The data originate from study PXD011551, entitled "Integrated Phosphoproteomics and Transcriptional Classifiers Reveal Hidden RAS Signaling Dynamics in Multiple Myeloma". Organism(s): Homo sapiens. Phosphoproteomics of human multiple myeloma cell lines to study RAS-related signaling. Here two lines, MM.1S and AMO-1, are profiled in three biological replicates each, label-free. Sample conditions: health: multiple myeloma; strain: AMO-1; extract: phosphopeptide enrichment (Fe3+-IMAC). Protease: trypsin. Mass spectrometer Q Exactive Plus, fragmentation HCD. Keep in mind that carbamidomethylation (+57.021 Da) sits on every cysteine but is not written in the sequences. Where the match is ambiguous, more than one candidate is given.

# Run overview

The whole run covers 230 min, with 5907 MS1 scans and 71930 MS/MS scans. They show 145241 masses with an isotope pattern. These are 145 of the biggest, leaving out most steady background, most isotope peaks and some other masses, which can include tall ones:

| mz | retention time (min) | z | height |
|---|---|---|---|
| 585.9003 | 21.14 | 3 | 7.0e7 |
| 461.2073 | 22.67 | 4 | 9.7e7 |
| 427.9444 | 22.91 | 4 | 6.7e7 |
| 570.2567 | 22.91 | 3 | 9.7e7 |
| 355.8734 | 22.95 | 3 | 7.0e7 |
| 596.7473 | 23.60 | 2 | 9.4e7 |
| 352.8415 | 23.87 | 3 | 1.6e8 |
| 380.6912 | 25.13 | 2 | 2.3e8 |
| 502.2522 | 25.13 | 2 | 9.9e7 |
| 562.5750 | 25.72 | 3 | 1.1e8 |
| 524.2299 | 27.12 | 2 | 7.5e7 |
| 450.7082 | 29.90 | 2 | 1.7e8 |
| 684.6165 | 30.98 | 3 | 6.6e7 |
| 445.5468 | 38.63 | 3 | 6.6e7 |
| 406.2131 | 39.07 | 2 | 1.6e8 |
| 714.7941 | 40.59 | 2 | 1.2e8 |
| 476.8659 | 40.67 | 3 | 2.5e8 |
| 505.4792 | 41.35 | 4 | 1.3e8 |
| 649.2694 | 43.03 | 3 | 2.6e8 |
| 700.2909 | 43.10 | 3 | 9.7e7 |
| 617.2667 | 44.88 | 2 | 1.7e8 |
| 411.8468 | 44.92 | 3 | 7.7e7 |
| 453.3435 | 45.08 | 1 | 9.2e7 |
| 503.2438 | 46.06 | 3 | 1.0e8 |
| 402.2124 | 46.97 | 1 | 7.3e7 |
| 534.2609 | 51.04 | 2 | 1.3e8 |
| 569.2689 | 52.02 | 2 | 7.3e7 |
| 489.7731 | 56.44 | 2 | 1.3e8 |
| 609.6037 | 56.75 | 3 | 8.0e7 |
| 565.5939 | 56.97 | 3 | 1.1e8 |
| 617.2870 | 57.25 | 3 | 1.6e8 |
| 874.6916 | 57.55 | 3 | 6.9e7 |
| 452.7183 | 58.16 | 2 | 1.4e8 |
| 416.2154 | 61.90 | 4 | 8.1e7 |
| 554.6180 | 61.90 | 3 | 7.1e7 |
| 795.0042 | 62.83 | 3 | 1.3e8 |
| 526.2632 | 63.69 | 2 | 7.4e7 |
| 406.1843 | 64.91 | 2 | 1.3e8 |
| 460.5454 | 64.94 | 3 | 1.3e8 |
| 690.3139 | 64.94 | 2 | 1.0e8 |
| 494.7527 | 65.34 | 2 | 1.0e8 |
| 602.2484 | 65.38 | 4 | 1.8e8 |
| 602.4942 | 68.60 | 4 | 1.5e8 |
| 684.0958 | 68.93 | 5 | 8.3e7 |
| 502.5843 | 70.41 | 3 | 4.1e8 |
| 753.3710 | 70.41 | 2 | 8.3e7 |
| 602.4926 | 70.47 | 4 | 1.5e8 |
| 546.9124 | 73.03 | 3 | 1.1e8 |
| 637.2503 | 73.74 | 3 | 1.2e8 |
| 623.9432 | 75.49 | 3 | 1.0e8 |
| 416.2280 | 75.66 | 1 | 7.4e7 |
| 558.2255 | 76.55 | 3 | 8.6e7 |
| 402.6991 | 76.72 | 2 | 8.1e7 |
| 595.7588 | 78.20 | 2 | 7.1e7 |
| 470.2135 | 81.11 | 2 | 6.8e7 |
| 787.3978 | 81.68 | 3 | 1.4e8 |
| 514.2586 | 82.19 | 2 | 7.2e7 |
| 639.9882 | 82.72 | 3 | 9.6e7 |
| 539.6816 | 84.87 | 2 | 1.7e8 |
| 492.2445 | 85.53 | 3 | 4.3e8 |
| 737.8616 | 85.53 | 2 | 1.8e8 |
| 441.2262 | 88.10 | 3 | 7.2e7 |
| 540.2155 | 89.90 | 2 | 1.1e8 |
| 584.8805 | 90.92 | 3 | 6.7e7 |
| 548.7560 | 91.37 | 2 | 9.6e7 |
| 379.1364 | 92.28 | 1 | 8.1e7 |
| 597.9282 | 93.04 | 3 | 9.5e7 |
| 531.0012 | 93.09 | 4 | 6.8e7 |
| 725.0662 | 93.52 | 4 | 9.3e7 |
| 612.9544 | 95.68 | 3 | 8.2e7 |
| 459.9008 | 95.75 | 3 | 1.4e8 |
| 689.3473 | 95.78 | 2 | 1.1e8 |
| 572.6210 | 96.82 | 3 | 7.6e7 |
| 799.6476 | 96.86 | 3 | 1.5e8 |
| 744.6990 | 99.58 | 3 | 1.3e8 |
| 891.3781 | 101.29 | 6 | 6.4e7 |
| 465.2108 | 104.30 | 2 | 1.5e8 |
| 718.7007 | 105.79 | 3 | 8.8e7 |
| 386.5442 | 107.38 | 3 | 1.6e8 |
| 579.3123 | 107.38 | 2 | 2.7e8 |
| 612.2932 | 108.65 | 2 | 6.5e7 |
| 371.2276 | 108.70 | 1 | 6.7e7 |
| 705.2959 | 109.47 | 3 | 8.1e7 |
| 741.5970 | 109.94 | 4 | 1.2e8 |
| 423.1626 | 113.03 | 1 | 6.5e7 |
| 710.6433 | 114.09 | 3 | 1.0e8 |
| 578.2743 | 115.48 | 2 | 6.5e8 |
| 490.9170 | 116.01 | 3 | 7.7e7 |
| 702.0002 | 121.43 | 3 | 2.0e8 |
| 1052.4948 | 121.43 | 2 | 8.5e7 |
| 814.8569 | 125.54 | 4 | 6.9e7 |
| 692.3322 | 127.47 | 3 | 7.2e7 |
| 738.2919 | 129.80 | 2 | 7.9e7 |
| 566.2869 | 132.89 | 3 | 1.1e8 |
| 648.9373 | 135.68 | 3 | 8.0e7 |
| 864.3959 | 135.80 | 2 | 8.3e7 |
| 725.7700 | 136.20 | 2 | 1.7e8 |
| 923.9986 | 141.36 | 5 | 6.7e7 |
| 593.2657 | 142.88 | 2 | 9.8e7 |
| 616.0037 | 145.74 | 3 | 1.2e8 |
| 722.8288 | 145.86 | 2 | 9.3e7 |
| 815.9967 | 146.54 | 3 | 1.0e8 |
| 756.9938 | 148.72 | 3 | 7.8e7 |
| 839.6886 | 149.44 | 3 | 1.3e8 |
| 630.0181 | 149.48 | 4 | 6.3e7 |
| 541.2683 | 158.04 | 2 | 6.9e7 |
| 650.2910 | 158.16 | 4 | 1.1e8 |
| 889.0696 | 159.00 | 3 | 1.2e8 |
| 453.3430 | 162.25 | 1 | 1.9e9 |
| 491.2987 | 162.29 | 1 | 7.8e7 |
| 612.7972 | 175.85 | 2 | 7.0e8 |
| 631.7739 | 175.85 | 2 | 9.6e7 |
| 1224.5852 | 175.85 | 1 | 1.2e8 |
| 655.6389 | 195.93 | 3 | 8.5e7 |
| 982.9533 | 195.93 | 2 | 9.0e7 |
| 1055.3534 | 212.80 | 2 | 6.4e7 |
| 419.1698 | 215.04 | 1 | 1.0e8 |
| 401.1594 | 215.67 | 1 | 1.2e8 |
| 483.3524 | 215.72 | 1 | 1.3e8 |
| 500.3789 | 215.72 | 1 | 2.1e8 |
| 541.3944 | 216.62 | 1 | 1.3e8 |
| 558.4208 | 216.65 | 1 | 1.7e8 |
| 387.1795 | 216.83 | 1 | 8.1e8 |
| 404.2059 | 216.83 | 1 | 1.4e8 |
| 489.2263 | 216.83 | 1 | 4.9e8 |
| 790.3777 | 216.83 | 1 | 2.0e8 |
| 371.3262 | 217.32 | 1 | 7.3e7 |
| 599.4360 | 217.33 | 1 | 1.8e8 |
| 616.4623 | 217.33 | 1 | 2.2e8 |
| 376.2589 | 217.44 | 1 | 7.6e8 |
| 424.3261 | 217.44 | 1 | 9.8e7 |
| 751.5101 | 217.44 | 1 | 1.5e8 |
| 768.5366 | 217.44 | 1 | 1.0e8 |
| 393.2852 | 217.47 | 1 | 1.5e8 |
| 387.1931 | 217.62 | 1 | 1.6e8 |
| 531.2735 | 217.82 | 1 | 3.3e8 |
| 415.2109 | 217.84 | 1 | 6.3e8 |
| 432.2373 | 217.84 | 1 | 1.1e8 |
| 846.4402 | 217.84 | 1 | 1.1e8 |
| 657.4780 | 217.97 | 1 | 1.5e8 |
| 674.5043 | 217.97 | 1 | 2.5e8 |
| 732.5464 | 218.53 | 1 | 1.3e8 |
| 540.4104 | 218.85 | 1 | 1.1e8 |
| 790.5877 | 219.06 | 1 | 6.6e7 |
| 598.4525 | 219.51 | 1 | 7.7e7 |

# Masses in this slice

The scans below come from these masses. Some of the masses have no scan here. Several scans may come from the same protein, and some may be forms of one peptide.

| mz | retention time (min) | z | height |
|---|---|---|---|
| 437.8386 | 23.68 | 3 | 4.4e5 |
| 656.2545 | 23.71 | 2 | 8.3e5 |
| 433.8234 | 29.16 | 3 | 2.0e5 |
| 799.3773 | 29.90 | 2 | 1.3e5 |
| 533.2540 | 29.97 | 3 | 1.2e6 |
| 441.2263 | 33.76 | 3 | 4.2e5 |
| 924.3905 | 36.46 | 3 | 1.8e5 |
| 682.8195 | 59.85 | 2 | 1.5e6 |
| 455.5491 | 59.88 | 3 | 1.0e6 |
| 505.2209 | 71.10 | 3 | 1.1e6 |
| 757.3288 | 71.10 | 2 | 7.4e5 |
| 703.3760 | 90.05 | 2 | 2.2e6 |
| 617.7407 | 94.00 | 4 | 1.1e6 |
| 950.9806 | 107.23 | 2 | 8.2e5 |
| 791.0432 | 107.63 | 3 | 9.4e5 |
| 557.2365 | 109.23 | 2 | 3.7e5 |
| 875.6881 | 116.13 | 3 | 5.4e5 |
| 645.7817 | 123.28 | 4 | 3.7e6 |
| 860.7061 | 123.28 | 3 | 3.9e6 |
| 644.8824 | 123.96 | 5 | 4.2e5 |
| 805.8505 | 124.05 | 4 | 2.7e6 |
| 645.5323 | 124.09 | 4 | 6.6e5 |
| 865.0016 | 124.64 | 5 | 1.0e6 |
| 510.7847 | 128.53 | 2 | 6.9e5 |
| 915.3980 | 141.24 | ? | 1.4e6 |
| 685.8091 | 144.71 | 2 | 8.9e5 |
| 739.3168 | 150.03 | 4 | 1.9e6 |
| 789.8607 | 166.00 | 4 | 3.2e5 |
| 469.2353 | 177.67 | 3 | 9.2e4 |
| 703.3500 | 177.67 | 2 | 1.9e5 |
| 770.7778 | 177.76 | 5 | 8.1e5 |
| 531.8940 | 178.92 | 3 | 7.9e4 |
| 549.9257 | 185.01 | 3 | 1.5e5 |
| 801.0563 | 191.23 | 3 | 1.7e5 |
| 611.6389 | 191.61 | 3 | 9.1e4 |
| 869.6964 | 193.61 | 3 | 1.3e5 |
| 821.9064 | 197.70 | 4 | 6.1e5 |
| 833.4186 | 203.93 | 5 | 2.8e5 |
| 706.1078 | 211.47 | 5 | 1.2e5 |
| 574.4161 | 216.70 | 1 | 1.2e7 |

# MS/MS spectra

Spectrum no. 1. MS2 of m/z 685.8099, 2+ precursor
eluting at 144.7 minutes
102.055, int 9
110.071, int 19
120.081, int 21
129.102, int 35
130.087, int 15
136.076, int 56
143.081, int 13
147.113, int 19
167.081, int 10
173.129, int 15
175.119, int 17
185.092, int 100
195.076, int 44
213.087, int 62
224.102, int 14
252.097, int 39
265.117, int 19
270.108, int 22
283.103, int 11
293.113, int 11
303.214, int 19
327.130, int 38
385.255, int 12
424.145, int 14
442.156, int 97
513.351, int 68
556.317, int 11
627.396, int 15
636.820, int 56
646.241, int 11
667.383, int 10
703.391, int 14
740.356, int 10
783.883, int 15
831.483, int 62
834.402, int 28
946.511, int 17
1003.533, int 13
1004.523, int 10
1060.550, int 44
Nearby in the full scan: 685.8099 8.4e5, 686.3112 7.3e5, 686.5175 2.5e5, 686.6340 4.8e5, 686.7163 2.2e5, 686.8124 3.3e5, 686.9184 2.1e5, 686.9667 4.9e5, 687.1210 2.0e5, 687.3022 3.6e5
Peak labels: 120.081 immonium F; 129.102 y1-H2O; 130.087 y1-NH3; 147.113 y1; 213.087 b2-H3PO4; 270.108 b3-H3PO4; 303.214 y2; 327.130 b4-H3PO4; 442.156 b5-H3PO4; 513.351 y4; 627.396 y5; 636.820 prec-H3PO4++; 646.241 b7-H3PO4; 667.383 y6-NH3; 831.483 y7; 946.511 y8; 1003.533 y9; 1060.550 y10
Candidate peptides:
#1 (+42.01)-S(+79.97)TGGDFGNPLRK: 0.55
#2 (+42.01)-ST(+79.97)GGDFGNPLRK: 0.45

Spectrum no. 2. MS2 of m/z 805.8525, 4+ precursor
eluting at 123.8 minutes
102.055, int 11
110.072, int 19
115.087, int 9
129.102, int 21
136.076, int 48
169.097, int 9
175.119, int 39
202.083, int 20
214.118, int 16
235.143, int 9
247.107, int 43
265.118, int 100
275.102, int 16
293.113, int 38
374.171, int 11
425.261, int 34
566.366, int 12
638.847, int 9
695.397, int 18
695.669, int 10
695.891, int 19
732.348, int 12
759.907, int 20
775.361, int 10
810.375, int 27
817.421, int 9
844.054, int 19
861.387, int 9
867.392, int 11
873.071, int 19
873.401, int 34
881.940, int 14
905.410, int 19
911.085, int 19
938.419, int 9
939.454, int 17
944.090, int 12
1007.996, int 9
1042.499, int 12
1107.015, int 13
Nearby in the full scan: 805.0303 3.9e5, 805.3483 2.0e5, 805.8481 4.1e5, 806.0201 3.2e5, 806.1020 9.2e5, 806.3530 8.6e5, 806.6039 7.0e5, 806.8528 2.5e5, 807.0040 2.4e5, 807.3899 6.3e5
Peak labels: 102.055 a1; 110.072 immonium H; 136.076 immonium Y; 175.119 y1; 202.083 int NS; 214.118 int VN; 265.118 a2; 275.102 b2-H2O; 293.113 b2; 374.171 b3-H2O; 425.261 y3; 638.847 y10++; 695.397 y11++; 759.907 y12++; 817.421 y13++; 881.940 y14++; 939.454 y15++; 1007.996 y16++; 1042.499 y17-H3PO4++; 1107.015 y18-H3PO4++
Candidate peptides:
#1 EYVNSTSEES(+79.97)HDEDEIRPVQQQDLHR: 0.85

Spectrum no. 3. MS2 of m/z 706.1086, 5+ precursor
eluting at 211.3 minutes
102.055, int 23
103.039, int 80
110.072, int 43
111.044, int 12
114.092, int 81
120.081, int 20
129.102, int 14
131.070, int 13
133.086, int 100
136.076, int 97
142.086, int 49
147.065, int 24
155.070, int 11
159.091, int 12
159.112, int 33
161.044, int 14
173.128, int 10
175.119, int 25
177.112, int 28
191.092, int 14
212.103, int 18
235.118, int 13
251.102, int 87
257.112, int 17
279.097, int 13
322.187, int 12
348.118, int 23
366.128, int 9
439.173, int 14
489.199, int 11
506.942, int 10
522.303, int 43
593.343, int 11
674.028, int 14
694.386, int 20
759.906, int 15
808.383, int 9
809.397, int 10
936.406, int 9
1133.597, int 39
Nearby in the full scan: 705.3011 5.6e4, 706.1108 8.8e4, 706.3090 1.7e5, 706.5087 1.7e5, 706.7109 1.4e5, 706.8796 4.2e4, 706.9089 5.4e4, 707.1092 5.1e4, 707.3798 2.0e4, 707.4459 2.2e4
Peak labels: 102.055 immonium E; 110.072 immonium H; 114.092 a1; 120.081 immonium F; 136.076 immonium Y; 142.086 b1; 159.091 immonium W; 175.119 y1; 212.103 int PN; 235.118 int HP; 251.102 int DY-CO; 257.112 b2; 279.097 int DY; 322.187 y2; 439.173 int WDH; 489.199 b4-H3PO4; 522.303 y4; 593.343 y5; 694.386 y6; 808.383 y14++; 1133.597 y10
Candidate peptides:
#1 (+42.01)-VDYS(+79.97)VWDHIEVSDDEDETHPNIDTASLFR: 0.70
#2 (+42.01)-VDYSVWDHIEVS(+79.97)DDEDETHPNIDTASLFR: 0.15

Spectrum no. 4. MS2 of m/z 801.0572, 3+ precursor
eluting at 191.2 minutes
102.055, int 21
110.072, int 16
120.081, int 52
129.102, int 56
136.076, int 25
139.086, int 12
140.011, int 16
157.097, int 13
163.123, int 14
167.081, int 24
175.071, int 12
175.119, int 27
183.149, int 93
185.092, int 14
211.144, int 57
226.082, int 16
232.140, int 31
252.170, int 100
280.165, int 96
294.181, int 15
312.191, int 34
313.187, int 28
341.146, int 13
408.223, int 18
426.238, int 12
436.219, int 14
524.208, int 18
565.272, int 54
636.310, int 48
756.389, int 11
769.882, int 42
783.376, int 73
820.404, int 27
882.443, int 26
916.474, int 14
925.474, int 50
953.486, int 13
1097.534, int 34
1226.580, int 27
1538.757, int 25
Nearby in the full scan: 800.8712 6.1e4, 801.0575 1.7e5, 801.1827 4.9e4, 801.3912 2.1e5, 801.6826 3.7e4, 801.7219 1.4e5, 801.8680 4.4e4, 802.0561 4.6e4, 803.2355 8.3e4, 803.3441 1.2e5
Peak labels: 102.055 immonium E; 120.081 immonium F; 157.097 int PS-CO; 167.081 int PS-H2O; 175.071 b2; 175.119 y1; 183.149 int PI-CO; 185.092 int PS; 211.144 int PI; 232.140 y2; 294.181 int PLT-H2O; 312.191 int PLT; 313.187 int PSK; 341.146 b4-H3PO4; 565.272 y5; 636.310 y6; 769.882 y15++; 783.376 y7; 820.404 y16++; 882.443 y8; 916.474 y18-H2O++; 925.474 y18++; 953.486 y9; 1097.534 y11; 1226.580 y12; 1538.757 y15
Candidate peptides:
#1 SSS(+79.97)PIPLTPSKEGSAVFAGFEGR: 0.95

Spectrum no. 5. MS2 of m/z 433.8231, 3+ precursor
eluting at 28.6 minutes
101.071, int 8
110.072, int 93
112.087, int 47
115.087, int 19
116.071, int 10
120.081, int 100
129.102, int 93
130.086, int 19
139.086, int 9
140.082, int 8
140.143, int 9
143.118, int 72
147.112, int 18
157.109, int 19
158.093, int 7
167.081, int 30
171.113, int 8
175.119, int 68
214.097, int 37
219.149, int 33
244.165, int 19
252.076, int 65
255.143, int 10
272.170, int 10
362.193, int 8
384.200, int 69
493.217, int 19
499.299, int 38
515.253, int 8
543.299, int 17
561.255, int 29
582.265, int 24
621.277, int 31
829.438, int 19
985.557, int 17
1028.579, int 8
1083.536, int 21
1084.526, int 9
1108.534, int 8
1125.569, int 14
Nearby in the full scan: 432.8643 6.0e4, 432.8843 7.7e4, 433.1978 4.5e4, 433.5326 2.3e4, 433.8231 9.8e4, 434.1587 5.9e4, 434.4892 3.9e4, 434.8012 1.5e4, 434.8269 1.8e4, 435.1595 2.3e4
Peak labels: 112.087 immonium R-NH3; 157.109 b2++; 158.093 y1-NH3; 175.119 y1
Candidate peptides:
#1 RRCS(+79.97)TCS(+79.97)GR: 0.10
#2 RRCST(+79.97)CS(+79.97)GR: 0.05
#3 RRCS(+79.97)T(+79.97)CSGR: 0.05

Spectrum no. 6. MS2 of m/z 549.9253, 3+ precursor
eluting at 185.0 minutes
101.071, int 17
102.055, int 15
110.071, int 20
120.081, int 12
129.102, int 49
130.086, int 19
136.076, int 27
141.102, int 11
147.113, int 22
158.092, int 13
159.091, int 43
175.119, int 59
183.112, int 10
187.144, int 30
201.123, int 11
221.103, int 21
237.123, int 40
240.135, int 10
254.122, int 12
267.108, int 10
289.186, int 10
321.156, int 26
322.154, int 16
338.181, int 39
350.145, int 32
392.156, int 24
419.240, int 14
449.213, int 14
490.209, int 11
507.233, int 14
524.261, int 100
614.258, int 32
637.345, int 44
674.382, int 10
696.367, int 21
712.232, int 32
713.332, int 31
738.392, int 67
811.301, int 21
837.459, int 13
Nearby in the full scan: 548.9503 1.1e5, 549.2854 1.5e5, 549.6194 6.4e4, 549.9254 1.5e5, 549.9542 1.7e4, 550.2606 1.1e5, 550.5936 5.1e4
Peak labels: 102.055 immonium E; 110.071 immonium H; 136.076 immonium Y; 158.092 y1-NH3; 159.091 immonium W; 175.119 y1; 183.112 int VT-H2O; 201.123 int VT; 237.123 a2; 254.122 y3-NH3++; 267.108 int HE; 321.156 y2-NH3; 338.181 y2; 507.233 y3-NH3; 524.261 y3; 614.258 b5-H3PO4; 637.345 y4; 712.232 b5; 738.392 y5; 811.301 b6; 837.459 y6
Candidate peptides:
#1 TYT(+79.97)HEVVTLWYR: 0.70
#2 T(+79.97)YTHEVVTLWYR: 0.25

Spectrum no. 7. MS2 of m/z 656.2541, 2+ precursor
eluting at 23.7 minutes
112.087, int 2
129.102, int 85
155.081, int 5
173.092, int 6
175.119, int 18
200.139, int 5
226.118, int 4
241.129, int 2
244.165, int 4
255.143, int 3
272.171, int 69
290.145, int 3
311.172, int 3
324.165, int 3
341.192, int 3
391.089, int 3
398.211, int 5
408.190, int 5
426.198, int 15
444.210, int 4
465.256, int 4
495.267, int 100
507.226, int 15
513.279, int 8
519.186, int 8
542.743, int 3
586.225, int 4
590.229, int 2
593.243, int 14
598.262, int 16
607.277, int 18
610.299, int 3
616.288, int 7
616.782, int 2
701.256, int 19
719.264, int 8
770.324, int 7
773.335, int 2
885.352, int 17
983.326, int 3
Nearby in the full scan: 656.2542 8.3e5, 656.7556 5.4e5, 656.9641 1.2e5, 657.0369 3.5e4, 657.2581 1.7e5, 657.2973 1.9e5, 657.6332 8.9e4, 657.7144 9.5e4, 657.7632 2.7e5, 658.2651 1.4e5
Peak labels: 112.087 immonium R-NH3; 155.081 int PG; 173.092 a2; 175.119 y1; 200.139 int AK; 255.143 y2-NH3; 272.171 y2; 311.172 b3-H2O; 341.192 y3-H3PO4; 391.089 int DCD; 398.211 y4-H3PO4; 426.198 b4-H2O; 444.210 b4; 495.267 y5-H3PO4; 507.226 y9-H3PO4++; 519.186 int KDCD; 542.743 y10-H3PO4++; 586.225 b5-H2O; 593.243 y5; 610.299 y6-H3PO4; 701.256 b6-H2O; 719.264 b6; 770.324 y7-H3PO4; 885.352 y8-H3PO4; 983.326 y8
Candidate peptides:
#1 EAKDCDPGS(+79.97)PR: 0.99

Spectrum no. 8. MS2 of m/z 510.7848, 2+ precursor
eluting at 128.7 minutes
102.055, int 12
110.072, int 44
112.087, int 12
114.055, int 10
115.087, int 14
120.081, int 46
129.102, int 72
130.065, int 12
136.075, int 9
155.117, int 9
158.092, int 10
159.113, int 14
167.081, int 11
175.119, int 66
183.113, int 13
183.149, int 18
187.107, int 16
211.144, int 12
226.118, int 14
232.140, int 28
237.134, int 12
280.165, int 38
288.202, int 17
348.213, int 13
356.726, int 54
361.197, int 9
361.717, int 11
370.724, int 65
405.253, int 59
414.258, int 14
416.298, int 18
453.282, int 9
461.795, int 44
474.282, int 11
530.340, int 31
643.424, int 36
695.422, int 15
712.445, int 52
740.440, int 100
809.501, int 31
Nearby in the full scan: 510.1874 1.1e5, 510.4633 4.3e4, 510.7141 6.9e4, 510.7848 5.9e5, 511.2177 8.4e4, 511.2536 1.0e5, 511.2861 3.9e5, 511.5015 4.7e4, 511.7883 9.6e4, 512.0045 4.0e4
Peak labels: 112.087 immonium R-NH3; 158.092 y1-NH3; 175.119 y1; 183.149 a2; 211.144 b2; 280.165 b3-H3PO4; 288.202 y2; 356.726 y6-H3PO4++; 405.253 y7-H3PO4++; 416.298 y3; 461.795 prec-H3PO4++; 530.340 y4; 643.424 y5; 712.445 y6-H3PO4; 809.501 y7-H3PO4
Candidate peptides:
#1 LPS(+79.97)LNKLR: 0.99

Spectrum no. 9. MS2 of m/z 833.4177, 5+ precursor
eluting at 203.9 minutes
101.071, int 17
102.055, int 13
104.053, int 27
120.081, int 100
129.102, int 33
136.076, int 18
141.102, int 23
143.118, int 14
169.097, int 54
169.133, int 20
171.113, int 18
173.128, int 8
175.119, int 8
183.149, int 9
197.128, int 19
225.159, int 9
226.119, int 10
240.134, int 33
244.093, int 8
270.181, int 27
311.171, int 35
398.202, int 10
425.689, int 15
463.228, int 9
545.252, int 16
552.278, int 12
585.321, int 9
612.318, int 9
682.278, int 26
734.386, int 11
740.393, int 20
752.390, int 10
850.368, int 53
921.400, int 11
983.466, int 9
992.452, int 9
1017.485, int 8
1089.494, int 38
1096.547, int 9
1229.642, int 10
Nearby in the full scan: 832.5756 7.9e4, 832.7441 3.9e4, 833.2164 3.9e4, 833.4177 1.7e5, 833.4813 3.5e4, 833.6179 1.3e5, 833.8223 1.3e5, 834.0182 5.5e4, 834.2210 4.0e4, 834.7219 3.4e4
Peak labels: 101.071 immonium Q; 104.053 immonium M; 120.081 immonium F; 129.102 y1-H2O; 141.102 int AP-CO; 143.118 a2; 169.097 int AP; 169.133 int PV-CO; 171.113 b2; 197.128 int PV; 240.134 int APA; 244.093 int DQ; 270.181 b3; 311.171 int PVN; 398.202 int PVNS; 425.689 y8++; 545.252 y11++; 682.278 y6; 752.390 y8-H3PO4; 850.368 y8; 921.400 y9; 992.452 y10; 1017.485 b9; 1089.494 y11; 1229.642 b11
Candidate peptides:
#1 GLVMQCSQLLVKPISADQMFVSAPVNSTAPAAPAPSSS(+79.97)PK selected as M+1: 0.45
#2 GLVMQCSQLLVKPISADQMFVSAPVNSTAPAAPAPSS(+79.97)SPK selected as M+1: 0.10
#3 GLVMQCSQLLVKPISADQMFVSAPVNSTAPAAPAPS(+79.97)SSPK selected as M+1: 0.05

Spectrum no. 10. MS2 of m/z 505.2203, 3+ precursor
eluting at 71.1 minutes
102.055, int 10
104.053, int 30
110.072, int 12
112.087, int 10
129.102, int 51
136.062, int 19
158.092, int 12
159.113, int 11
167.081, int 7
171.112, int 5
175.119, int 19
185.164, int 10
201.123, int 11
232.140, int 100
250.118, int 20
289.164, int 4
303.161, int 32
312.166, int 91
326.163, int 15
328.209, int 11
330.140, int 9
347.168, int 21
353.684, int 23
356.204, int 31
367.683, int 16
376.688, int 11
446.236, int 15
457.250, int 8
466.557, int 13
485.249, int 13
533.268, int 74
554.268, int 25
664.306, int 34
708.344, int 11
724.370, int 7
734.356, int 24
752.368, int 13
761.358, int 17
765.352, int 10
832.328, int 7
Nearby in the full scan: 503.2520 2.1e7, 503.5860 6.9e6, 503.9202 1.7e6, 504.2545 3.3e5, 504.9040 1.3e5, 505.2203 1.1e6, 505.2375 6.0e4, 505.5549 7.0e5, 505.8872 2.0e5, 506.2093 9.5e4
Peak labels: 102.055 immonium E; 104.053 immonium M; 112.087 immonium R-NH3; 158.092 y1-NH3; 175.119 y1; 232.140 y2; 326.163 b7-H3PO4++; 328.209 a4; 330.140 y3-NH3; 347.168 y3; 356.204 b4; 376.688 b8-H3PO4++; 446.236 y4; 457.250 a5; 485.249 b5; 533.268 y5; 554.268 b6-H3PO4; 664.306 y6; 752.368 b8-H3PO4; 765.352 y7; 832.328 b8-H2O
Candidate peptides:
#1 RAGAES(+79.97)PTMSVDGR: 0.99

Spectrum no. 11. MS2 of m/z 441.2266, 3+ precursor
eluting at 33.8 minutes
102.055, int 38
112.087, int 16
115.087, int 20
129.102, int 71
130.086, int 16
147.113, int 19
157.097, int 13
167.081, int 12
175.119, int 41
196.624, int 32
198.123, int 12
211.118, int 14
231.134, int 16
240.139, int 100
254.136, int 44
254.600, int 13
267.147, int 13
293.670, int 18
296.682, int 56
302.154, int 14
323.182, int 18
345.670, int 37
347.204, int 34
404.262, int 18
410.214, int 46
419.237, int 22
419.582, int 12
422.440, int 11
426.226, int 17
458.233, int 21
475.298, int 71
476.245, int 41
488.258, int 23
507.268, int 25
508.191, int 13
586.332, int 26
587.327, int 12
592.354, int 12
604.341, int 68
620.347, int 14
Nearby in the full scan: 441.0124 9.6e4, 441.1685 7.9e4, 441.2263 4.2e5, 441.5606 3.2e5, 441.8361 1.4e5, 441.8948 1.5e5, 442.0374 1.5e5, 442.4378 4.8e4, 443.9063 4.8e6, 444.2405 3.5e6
Peak labels: 102.055 immonium E; 112.087 immonium R-NH3; 129.102 y1-H2O; 130.086 y1-NH3; 147.113 y1; 167.081 b2-H3PO4; 254.136 b5-H3PO4++; 254.600 b4++; 293.670 y5-H2O++; 323.182 b3-H3PO4; 404.262 y3; 410.214 b4-H3PO4; 458.233 int EATR; 475.298 y4; 507.268 b5-H3PO4; 508.191 b4; 586.332 y5-H2O; 604.341 y5; 620.347 b6-H3PO4
Candidate peptides:
#1 S(+79.97)PRSPLEATRK: 0.75
#2 SPRS(+79.97)PLEATRK: 0.20

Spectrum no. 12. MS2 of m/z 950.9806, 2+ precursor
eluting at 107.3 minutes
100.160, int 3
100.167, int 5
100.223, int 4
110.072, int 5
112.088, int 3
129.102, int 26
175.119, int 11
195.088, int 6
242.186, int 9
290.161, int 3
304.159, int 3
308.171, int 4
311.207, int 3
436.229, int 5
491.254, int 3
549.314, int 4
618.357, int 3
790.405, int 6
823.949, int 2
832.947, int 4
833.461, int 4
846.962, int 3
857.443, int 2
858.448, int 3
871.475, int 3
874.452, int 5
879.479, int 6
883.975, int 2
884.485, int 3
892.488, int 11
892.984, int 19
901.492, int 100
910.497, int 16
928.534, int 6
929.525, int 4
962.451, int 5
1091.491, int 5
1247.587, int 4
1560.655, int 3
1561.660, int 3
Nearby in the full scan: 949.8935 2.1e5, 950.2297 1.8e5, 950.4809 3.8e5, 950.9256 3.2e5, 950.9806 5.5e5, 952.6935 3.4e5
Peak labels: 110.072 immonium H; 112.088 immonium R-NH3; 175.119 y1; 195.088 b2; 290.161 b3-H2O; 308.171 b3; 436.229 b4; 549.314 b5; 618.357 y6; 874.452 b9-H3PO4; 901.492 prec-H3PO4++; 928.534 y9
Candidate peptides:
#1 HGLQLGAQS(+79.97)PGRGTTLAR selected as M+1: 0.90

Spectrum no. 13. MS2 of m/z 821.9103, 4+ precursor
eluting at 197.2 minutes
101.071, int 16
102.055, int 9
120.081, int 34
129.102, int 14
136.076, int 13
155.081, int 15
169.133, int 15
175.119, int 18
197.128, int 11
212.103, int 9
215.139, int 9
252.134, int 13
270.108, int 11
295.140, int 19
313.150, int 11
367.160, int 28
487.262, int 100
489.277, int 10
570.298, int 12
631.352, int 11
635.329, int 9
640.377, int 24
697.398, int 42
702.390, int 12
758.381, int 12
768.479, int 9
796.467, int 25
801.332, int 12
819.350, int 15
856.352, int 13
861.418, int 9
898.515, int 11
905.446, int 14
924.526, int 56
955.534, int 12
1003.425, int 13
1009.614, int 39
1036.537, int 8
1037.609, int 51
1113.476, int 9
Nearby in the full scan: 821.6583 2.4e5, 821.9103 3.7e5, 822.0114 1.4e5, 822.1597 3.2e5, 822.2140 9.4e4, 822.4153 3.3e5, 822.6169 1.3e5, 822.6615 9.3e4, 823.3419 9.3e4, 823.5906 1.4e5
Peak labels: no assignments
Candidate peptides: none found

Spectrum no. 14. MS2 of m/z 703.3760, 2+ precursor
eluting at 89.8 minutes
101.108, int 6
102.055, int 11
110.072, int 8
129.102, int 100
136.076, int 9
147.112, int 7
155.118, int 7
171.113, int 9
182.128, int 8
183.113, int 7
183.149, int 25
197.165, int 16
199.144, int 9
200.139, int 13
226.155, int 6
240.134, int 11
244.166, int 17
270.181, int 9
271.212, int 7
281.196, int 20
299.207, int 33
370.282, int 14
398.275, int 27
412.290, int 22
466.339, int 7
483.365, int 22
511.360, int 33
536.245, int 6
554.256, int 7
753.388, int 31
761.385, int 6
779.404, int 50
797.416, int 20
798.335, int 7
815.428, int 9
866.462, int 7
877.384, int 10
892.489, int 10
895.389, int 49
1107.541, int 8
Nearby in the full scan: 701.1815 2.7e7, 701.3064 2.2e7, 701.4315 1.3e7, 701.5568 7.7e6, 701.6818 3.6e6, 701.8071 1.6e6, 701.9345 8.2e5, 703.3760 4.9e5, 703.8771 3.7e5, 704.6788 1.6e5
Peak labels: 101.108 a1; 129.102 y1-H2O; 147.112 y1; 182.128 b2-H2O; 183.113 b2-NH3; 200.139 b2; 226.155 y2-H2O; 244.166 y2; 270.181 int AVV; 271.212 a3; 281.196 b3-H2O; 299.207 b3; 370.282 a4; 398.275 b4; 483.365 a5; 511.360 b5; 797.416 y9-H3PO4; 798.335 y8; 877.384 y9-H2O; 895.389 y9; 1107.541 y11
Candidate peptides:
#1 KAVVLPGGTATS(+79.97)PK: 0.70
#2 KAVVLPGGTAT(+79.97)SPK: 0.15
#3 KAVVLPGGT(+79.97)ATSPK: 0.15

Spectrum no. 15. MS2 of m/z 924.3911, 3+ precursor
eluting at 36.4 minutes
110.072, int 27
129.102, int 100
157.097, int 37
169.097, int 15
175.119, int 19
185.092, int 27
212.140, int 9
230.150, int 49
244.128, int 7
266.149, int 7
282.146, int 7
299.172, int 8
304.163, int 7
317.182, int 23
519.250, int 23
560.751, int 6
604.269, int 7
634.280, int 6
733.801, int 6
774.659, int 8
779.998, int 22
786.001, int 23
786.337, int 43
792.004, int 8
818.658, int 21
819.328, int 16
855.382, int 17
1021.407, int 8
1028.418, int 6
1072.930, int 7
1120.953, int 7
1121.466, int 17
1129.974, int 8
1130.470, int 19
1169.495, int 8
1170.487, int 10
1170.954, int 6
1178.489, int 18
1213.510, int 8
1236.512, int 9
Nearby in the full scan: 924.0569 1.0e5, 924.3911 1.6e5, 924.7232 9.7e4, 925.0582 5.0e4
Peak labels: 110.072 immonium H; 175.119 y1; 212.140 b2-H2O; 230.150 b2; 266.149 int PPA; 282.146 int SPP; 299.172 b3-H2O; 304.163 y2; 317.182 b3; 519.250 y4; 634.280 y5; 1129.974 y23-H3PO4++; 1130.470 y23-H3PO4++ isotope; 1236.512 y12-H3PO4
Candidate peptides:
#1 TKSPPASSAASADQHSQS(+79.97)GSSSDNTER selected as M+1: 0.25
#2 TKSPPASSAASADQHSQSGS(+79.97)SSDNTER selected as M+1: 0.20
#3 TKSPPASSAASADQHSQSGSSS(+79.97)DNTER selected as M+1: 0.20
#4 TKSPPASSAASADQHSQSGSS(+79.97)SDNTER selected as M+1: 0.20

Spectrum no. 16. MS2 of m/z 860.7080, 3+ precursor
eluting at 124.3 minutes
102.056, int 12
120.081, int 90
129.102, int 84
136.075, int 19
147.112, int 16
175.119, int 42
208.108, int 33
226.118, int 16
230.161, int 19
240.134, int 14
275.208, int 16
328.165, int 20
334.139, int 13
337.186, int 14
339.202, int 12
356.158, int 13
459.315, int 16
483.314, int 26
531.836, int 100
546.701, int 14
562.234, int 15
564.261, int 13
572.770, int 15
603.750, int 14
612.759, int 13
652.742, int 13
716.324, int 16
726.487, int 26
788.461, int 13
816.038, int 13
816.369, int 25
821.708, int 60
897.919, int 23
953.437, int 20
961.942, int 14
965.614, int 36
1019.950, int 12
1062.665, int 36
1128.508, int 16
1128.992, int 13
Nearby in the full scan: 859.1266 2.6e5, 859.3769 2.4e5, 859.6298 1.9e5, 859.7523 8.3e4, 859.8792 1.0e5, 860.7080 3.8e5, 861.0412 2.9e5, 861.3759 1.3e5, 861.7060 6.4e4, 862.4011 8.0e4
Peak labels: 102.056 immonium E; 120.081 immonium F; 136.075 immonium Y; 175.119 y1; 208.108 b2-H2O; 226.118 b2; 230.161 y3++; 334.139 int FAD; 356.158 b3-NH3; 459.315 y3; 572.770 y9-H3PO4++; 612.759 y9-H2O++; 716.324 y12-H3PO4++; 897.919 y15-H3PO4++; 961.942 y16-H3PO4++; 1128.508 y19-H3PO4++
Candidate peptides:
#1 QPFADQSLYTADS(+79.97)ENEEDKRR selected as M+1: 0.85

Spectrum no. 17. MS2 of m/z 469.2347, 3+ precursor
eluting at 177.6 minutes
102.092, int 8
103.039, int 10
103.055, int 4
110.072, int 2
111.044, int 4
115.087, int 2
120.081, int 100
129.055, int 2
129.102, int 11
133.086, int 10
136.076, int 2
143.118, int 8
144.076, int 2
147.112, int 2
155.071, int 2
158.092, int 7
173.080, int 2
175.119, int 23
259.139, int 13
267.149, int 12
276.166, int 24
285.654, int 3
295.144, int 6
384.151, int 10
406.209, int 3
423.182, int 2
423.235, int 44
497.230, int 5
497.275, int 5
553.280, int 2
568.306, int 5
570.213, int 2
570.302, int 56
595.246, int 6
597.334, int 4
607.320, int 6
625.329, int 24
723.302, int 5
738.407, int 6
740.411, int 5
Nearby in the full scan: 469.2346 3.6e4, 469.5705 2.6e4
Peak labels: 120.081 immonium F; 158.092 y1-NH3; 175.119 y1; 259.139 y2-NH3; 267.149 int FF-CO; 276.166 y2; 285.654 y4++; 295.144 int FF; 406.209 y3-NH3; 423.235 y3; 497.275 b5-H3PO4; 553.280 y4-NH3; 568.306 b6-H3PO4; 570.302 y4; 595.246 b5; 625.329 b7-H3PO4; 723.302 b7; 738.407 b8-H3PO4; 740.411 y6
Candidate peptides:
#1 KLAS(+79.97)DAGIFFTR: 0.99

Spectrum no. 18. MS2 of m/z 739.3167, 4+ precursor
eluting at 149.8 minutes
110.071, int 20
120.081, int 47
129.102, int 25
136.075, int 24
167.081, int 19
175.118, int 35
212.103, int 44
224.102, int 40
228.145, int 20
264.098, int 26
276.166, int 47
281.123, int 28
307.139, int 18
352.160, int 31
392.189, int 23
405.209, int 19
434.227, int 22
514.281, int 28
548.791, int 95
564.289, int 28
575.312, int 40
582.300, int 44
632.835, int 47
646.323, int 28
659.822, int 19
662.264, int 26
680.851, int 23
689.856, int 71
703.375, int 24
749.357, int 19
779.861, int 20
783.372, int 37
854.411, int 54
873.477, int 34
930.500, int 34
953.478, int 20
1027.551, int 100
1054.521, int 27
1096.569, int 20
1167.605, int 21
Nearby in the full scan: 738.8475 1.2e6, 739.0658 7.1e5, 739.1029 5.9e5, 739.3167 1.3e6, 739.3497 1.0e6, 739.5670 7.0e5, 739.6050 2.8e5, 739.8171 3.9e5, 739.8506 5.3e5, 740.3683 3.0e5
Peak labels: no assignments
Candidate peptides: unassigned

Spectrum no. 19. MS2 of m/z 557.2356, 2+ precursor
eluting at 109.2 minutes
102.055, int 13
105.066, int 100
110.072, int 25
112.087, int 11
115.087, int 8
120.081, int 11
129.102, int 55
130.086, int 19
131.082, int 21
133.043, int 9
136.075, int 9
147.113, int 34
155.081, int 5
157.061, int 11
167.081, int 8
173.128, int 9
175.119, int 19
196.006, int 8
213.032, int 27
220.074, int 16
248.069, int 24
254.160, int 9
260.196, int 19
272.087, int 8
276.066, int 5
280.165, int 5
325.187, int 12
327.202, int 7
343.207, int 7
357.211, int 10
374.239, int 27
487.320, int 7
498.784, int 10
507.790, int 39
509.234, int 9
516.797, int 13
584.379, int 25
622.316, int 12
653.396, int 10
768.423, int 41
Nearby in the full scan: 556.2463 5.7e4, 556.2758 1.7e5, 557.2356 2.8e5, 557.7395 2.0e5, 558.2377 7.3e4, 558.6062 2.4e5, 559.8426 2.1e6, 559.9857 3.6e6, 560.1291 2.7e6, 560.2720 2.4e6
Peak labels: 129.102 y1-H2O; 130.086 y1-NH3; 133.043 immonium C(cam); 147.113 y1; 220.074 a2; 248.069 b2; 260.196 y2; 325.187 int PLN; 327.202 y6-H3PO4++; 357.211 y3-NH3; 374.239 y3; 487.320 y4; 584.379 y5; 653.396 y6-H3PO4; 768.423 y7-H3PO4
Candidate peptides:
#1 SCDS(+79.97)PLNLK: 0.99

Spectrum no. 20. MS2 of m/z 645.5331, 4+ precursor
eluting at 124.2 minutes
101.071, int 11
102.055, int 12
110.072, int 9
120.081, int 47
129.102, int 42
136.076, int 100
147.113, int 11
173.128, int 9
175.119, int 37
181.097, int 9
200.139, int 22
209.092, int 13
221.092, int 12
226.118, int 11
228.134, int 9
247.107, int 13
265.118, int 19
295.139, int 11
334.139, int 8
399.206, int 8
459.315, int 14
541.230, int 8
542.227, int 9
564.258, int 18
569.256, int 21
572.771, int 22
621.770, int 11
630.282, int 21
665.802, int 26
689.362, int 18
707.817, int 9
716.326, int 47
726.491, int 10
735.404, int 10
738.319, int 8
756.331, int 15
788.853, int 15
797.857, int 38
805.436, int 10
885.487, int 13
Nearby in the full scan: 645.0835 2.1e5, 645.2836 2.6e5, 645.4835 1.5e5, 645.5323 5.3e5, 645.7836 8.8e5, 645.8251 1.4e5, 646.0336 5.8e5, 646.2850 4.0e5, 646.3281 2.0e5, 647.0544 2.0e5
Peak labels: 101.071 a1; 102.055 immonium E; 120.081 immonium F; 136.076 immonium Y; 175.119 y1; 209.092 b2-NH3; 226.118 b2; 247.107 int YT-H2O; 265.118 int YT; 334.139 int FAD; 459.315 y3; 542.227 b5-NH3; 572.771 y9-H3PO4++; 621.770 y9++; 630.282 y10-H3PO4++; 665.802 y11-H3PO4++; 716.326 y12-H3PO4++; 756.331 b7-H2O; 797.857 y13-H3PO4++
Candidate peptides:
#1 QPFADQSLYTADS(+79.97)ENEEDKRR: 0.90

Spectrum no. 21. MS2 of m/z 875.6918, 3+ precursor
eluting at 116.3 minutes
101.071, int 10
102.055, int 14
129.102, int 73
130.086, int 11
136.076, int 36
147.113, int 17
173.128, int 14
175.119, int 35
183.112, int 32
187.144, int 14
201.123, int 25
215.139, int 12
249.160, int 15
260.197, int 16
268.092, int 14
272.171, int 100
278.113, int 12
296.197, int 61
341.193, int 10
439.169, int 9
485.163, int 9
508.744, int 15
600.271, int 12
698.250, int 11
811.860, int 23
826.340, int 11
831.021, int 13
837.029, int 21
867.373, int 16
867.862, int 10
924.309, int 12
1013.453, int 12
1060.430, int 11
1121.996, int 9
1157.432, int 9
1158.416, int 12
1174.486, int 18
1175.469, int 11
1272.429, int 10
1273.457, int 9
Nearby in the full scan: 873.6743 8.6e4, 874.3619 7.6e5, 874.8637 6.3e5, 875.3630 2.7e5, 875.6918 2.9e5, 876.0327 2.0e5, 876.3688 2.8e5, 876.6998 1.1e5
Peak labels: 101.071 immonium Q; 102.055 a1; 136.076 immonium Y; 175.119 y1; 508.744 y7++; 811.860 y12++; 867.373 y13-NH3++; 1013.453 y15++
Candidate peptides:
#1 ESS(+79.97)TDFKQFETNDQCRPYHR: 0.25
#2 ES(+79.97)STDFKQFETNDQCRPYHR: 0.20
#3 ESST(+79.97)DFKQFETNDQCRPYHR: 0.10

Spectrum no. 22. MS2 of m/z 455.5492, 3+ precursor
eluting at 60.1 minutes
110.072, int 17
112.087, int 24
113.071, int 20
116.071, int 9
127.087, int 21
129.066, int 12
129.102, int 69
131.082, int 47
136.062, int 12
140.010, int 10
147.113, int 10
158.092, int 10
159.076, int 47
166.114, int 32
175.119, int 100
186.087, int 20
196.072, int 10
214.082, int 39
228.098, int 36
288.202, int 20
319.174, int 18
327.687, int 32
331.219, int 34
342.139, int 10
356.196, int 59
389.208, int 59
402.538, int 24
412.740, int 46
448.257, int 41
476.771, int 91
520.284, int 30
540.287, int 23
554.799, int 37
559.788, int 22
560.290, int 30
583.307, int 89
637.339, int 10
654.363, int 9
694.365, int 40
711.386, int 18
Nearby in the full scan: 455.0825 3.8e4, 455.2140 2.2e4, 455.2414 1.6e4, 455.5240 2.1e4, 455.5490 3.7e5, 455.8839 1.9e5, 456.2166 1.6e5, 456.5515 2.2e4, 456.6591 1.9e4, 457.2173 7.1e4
Peak labels: 112.087 immonium R-NH3; 129.066 int GA; 131.082 a2; 158.092 y1-NH3; 159.076 b2; 166.114 y2++; 175.119 y1; 228.098 b3-H3PO4; 319.174 y5-NH3++; 327.687 y5++; 331.219 y2; 356.196 y6++; 412.740 y7++; 448.257 y8++; 476.771 y9++; 520.284 y10++; 540.287 y4-NH3; 554.799 y11-H3PO4++; 583.307 y12-H3PO4++; 637.339 y5-NH3; 654.363 y5; 694.365 y6-NH3; 711.386 y6
Candidate peptides:
#1 TGS(+79.97)SGALGPPERR: 0.95

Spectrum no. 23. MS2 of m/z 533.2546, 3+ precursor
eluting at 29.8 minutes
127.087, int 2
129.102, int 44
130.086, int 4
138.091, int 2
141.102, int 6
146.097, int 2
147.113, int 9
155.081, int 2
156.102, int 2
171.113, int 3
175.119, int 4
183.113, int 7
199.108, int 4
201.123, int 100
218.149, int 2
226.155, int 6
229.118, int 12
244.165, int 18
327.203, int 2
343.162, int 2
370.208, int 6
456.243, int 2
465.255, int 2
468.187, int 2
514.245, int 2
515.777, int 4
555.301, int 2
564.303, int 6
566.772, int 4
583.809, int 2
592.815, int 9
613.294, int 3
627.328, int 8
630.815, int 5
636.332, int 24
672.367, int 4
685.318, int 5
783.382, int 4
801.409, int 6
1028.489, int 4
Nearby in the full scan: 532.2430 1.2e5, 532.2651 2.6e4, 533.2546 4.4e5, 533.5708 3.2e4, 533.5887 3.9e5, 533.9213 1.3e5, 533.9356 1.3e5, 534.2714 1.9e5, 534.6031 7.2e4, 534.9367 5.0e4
Peak labels: 127.087 int GP-CO; 129.102 y1-H2O; 130.086 y1-NH3; 147.113 y1; 155.081 int GP; 171.113 int PT-CO; 199.108 int PT; 201.123 a2; 226.155 y2-H2O; 229.118 b2; 244.165 y2; 327.203 int PTK; 343.162 int SGPT; 370.208 y4-H3PO4; 456.243 int PTKE; 465.255 y9-H3PO4++; 468.187 y4; 514.245 y9++; 515.777 y10-H3PO4++; 564.303 y11-H3PO4++; 592.815 y12-H3PO4++; 613.294 y11++; 636.332 y13-H3PO4++; 672.367 y7-H3PO4; 685.318 y13++; 801.409 y8-H3PO4
Candidate peptides:
#1 DLSGPTKESSKGS(+79.97)PK: 0.98

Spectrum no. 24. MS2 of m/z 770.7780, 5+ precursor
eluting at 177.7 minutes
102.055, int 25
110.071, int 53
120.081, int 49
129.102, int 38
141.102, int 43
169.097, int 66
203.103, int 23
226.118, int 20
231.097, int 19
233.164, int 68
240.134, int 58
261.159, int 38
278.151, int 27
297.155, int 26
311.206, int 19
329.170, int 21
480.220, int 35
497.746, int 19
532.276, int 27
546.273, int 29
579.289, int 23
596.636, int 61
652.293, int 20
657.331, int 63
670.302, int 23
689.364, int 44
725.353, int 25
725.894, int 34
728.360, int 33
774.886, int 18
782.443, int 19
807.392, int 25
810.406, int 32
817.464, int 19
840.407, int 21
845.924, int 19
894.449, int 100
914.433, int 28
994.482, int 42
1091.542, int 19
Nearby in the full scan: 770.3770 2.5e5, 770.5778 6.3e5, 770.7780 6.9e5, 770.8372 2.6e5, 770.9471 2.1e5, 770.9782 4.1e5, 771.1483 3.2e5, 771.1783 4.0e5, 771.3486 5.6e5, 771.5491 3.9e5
Peak labels: no assignments
Candidate peptides: none found

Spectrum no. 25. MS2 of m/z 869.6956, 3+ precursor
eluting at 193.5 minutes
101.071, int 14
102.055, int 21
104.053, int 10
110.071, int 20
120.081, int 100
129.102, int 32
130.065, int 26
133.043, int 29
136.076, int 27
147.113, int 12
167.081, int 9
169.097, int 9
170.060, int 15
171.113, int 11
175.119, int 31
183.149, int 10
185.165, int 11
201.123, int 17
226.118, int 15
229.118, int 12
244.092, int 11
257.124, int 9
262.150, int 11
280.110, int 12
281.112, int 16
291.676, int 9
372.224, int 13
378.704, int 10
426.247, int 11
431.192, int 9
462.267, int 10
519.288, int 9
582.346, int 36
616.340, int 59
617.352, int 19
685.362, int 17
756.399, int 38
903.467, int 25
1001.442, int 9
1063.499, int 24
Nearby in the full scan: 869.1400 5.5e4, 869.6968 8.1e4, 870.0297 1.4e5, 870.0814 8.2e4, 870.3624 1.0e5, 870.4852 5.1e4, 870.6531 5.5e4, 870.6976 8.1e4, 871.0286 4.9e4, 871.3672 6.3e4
Peak labels: 101.071 immonium Q; 102.055 immonium E; 120.081 immonium F; 133.043 immonium C(cam); 171.113 int GL; 175.119 y1; 201.123 a2; 229.118 b2; 244.092 int DGA; 257.124 int QQ; 262.150 y2; 378.704 y8-H3PO4++; 462.267 y4; 519.288 y5; 616.340 y6; 685.362 y7-H3PO4; 756.399 y8-H3PO4; 903.467 y9-H3PO4; 1001.442 b9; 1063.499 y10-H3PO4
Candidate peptides:
#1 VEDGAQQCLDCGLCFAS(+79.97)PGSLSR: 0.99

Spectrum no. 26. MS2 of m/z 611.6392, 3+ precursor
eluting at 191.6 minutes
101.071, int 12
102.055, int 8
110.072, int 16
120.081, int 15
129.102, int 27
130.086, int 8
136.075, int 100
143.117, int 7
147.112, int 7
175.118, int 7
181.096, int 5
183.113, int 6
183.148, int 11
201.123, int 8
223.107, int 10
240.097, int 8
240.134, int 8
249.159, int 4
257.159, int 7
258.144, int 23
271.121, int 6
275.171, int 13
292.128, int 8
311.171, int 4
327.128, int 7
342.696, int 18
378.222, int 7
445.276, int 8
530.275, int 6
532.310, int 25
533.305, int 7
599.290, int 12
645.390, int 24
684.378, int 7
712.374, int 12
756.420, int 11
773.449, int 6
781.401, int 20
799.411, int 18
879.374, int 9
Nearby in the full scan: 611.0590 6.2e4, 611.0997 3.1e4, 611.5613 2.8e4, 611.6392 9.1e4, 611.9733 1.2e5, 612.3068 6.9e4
Peak labels: 101.071 immonium Q; 102.055 immonium E; 129.102 y1-H2O; 130.086 y1-NH3; 136.075 immonium Y; 147.112 y1; 201.123 b3++; 257.159 y2-H2O; 258.144 y2-NH3; 271.121 b2-NH3; 275.171 y2; 292.128 int YQ; 378.222 y7-H2O++; 445.276 y4; 530.275 b4; 532.310 y5; 599.290 b5-H3PO4; 645.390 y6; 712.374 b6-H3PO4; 756.420 y7-NH3; 773.449 y7; 799.411 b7-H3PO4; 879.374 b7-H2O
Candidate peptides:
#1 MRLES(+79.97)LSYQLSGLQK: 0.95

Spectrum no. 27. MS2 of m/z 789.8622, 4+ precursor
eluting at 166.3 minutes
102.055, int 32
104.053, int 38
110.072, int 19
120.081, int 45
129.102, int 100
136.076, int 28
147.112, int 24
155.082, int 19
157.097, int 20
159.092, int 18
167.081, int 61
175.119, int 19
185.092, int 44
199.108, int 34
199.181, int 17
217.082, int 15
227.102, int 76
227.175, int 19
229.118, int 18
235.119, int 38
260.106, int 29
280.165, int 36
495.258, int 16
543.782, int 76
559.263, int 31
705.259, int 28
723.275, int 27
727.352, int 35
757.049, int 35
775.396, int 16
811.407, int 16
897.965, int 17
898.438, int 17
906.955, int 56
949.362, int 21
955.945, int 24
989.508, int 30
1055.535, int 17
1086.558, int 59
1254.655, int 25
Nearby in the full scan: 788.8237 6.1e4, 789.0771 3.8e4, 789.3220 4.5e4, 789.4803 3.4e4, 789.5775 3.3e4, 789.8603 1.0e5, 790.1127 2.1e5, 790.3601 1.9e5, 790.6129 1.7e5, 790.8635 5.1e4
Peak labels: 102.055 immonium E; 104.053 immonium M; 110.072 immonium H; 120.081 immonium F; 129.102 y1-H2O; 147.112 y1; 155.082 int PG; 157.097 int SP-CO; 159.092 immonium W; 167.081 int SP-H2O; 185.092 int SP; 199.108 int TP; 227.102 int PE; 235.119 int PH; 260.106 b2; 495.258 y9++; 543.782 y10++; 705.259 b7-H2O; 723.275 b7; 906.955 y18-H3PO4++; 949.362 b9; 955.945 y18++; 989.508 y9; 1055.535 y21-H3PO4++; 1086.558 y10; 1254.655 y12
Candidate peptides:
#1 MQN(+0.98)GFGSPEPSLPGTPHS(+79.97)PAPPSGGTWKEK: 0.85

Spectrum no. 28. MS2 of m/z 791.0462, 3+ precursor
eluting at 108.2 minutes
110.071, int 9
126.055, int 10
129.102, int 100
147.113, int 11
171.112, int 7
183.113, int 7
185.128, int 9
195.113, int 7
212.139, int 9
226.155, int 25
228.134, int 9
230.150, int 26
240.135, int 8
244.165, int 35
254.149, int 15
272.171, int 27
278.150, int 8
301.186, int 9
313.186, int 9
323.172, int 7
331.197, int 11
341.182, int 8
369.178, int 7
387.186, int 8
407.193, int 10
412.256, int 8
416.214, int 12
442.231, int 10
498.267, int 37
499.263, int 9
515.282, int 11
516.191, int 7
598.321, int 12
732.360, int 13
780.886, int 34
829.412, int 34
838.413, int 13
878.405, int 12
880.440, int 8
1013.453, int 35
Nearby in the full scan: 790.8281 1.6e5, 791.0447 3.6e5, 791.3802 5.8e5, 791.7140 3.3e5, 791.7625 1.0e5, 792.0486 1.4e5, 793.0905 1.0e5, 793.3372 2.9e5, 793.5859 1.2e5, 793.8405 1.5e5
Peak labels: 110.071 immonium H; 129.102 y1-H2O; 147.113 y1; 212.139 b2-H2O; 226.155 y2-H2O; 230.150 b2; 244.165 y2; 301.186 b3; 313.186 y3-H3PO4; 387.186 int ADVT; 407.193 int PPPD; 412.256 y4-H3PO4; 416.214 b4; 515.282 b5; 598.321 b6-H2O; 732.360 y14-H3PO4++; 780.886 y15-H3PO4++; 829.412 y16-H3PO4++; 878.405 y16++
Candidate peptides:
#1 TKADVTPPPDGSTTHNLEVS(+79.97)PK: 0.75
#2 TKADVTPPPDGSTT(+79.97)HNLEVSPK: 0.10
#3 TKADVTPPPDGS(+79.97)TTHNLEVSPK: 0.05
#4 TKADVTPPPDGST(+79.97)THNLEVSPK: 0.05

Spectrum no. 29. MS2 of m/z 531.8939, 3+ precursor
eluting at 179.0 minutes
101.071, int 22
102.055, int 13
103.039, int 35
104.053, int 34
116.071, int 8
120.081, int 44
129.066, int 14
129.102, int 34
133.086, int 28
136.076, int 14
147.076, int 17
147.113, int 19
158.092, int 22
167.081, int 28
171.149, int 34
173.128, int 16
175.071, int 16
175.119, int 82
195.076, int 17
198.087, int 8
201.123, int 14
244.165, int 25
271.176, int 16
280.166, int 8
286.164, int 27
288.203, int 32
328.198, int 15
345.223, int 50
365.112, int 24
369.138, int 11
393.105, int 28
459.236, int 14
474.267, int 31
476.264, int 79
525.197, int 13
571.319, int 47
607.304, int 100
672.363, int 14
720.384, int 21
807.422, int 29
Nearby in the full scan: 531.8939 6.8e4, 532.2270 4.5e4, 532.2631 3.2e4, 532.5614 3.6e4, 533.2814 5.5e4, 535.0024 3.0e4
Peak labels: 101.071 immonium Q; 102.055 immonium E; 104.053 immonium M; 147.076 a2; 158.092 y1-NH3; 173.128 int SL-CO; 175.071 b2; 175.119 y1; 201.123 int SL; 271.176 y2-NH3; 288.203 y2; 328.198 y3-NH3; 345.223 y3; 459.236 y4-NH3; 476.264 y4; 607.304 y5; 720.384 y6; 807.422 y7
Candidate peptides:
#1 SSSS(+79.97)TEQSLMMGLR: 0.35
#2 SSS(+79.97)STEQSLMMGLR: 0.30
#3 SSSST(+79.97)EQSLMMGLR: 0.25

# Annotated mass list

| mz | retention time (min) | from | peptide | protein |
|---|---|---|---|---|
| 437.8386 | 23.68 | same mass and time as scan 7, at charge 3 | EAKDCDPGS(+79.97)PR | HDLBP |
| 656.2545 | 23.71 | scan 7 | EAKDCDPGS(+79.97)PR | HDLBP |
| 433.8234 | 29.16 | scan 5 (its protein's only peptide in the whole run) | RRCS(+79.97)TCS(+79.97)GR (only a guess) | SSUH2, if the peptide is right (rests on one peptide) |
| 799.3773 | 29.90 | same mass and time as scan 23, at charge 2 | DLSGPTKESSKGS(+79.97)PK | ZNF592 |
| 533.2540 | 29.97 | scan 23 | DLSGPTKESSKGS(+79.97)PK | ZNF592 |
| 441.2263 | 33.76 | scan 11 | S(+79.97)PRSPLEATRK (site uncertain) | ZNF592 |
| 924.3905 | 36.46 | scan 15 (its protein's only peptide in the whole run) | TKSPPASSAASADQHSQS(+79.97)GSSSDNTER selected as M+1 (site uncertain) | YAF2 (rests on one peptide) |
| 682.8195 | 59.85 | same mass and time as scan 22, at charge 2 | TGS(+79.97)SGALGPPERR | PPP1R12C |
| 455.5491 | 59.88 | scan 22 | TGS(+79.97)SGALGPPERR | PPP1R12C |
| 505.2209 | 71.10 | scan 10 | RAGAES(+79.97)PTMSVDGR | ZNF217 |
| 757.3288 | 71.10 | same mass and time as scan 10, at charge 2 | RAGAES(+79.97)PTMSVDGR | ZNF217 |
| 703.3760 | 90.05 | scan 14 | KAVVLPGGTATS(+79.97)PK (site uncertain) | ZNF687 |
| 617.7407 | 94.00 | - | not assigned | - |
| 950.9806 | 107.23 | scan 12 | HGLQLGAQS(+79.97)PGRGTTLAR selected as M+1 | ZNF687 |
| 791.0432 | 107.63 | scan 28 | TKADVTPPPDGSTTHNLEVS(+79.97)PK (site uncertain) | ZNF217 |
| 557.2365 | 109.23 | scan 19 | SCDS(+79.97)PLNLK | ZNF687 |
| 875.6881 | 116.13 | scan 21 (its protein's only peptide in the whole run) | ESS(+79.97)TDFKQFETNDQCRPYHR (only a guess) | SLC26A2, if the peptide is right (rests on one peptide) |
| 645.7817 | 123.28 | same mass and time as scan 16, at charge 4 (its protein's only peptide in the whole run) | QPFADQSLYTADS(+79.97)ENEEDKRR selected as M+1 | KDM7A (rests on one peptide) |
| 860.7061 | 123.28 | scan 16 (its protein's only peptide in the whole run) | QPFADQSLYTADS(+79.97)ENEEDKRR selected as M+1 | KDM7A (rests on one peptide) |
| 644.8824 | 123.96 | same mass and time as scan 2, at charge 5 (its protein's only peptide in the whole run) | EYVNSTSEES(+79.97)HDEDEIRPVQQQDLHR | ATAD1 (rests on one peptide) |
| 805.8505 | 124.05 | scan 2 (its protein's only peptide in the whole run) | EYVNSTSEES(+79.97)HDEDEIRPVQQQDLHR | ATAD1 (rests on one peptide) |
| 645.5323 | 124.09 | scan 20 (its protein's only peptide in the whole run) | QPFADQSLYTADS(+79.97)ENEEDKRR | KDM7A (rests on one peptide) |
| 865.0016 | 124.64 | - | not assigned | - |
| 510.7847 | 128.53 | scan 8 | LPS(+79.97)LNKLR | ANP32E |
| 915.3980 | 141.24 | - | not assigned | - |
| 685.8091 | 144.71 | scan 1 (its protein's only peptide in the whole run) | (+42.01)-S(+79.97)TGGDFGNPLRK (site uncertain) | RAB6A (rests on one peptide) |
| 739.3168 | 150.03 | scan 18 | not assigned | - |
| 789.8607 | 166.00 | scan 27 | MQN(+0.98)GFGSPEPSLPGTPHS(+79.97)PAPPSGGTWKEK | ZNF687 |
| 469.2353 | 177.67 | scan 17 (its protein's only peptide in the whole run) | KLAS(+79.97)DAGIFFTR | SH3GLB2 (rests on one peptide) |
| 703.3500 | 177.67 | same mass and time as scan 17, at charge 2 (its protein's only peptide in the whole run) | KLAS(+79.97)DAGIFFTR | SH3GLB2 (rests on one peptide) |
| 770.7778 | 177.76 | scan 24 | not assigned | - |
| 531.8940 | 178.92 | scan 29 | SSSS(+79.97)TEQSLMMGLR (site uncertain) | ZNF687 |
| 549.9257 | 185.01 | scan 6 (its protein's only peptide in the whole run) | TYT(+79.97)HEVVTLWYR (site uncertain) | CDK2 (or a close relative) (rests on one peptide) |
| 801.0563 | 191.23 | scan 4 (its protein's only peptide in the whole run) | SSS(+79.97)PIPLTPSKEGSAVFAGFEGR | MSL3 (rests on one peptide) |
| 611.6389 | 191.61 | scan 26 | MRLES(+79.97)LSYQLSGLQK | LMNB2 |
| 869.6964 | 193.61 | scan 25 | VEDGAQQCLDCGLCFAS(+79.97)PGSLSR | ZNF687 |
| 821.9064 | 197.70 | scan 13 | not assigned | - |
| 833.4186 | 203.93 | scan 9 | GLVMQCSQLLVKPISADQMFVSAPVNSTAPAAPAPSSS(+79.97)PK selected as M+1 (only a guess) | ZNF592, if the peptide is right |
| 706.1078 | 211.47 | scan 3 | (+42.01)-VDYS(+79.97)VWDHIEVSDDEDETHPNIDTASLFR (site uncertain) | CDC37 |
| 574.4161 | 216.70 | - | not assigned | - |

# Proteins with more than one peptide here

- Scans 10 and 28: 2 peptides of Zinc finger protein 217 (ZNF217, O75362). These scans cover residues 402-415 and 643-664 of its 1048 residues.
- Scans 11 and 23: 2 peptides of Zinc finger protein 592 (ZNF592, Q92610). These scans cover residues 310-324 and 331-341 of its 1267 residues. Scan 9 may belong here too.
- Scans 12, 14, 19, 25, 27 and 29: 6 peptides of Zinc finger protein 687 (ZNF687, Q8N1G0). These scans cover residues 123-152, 422-435, 1049-1066, 1116-1152 and 1208-1216 of its 1237 residues.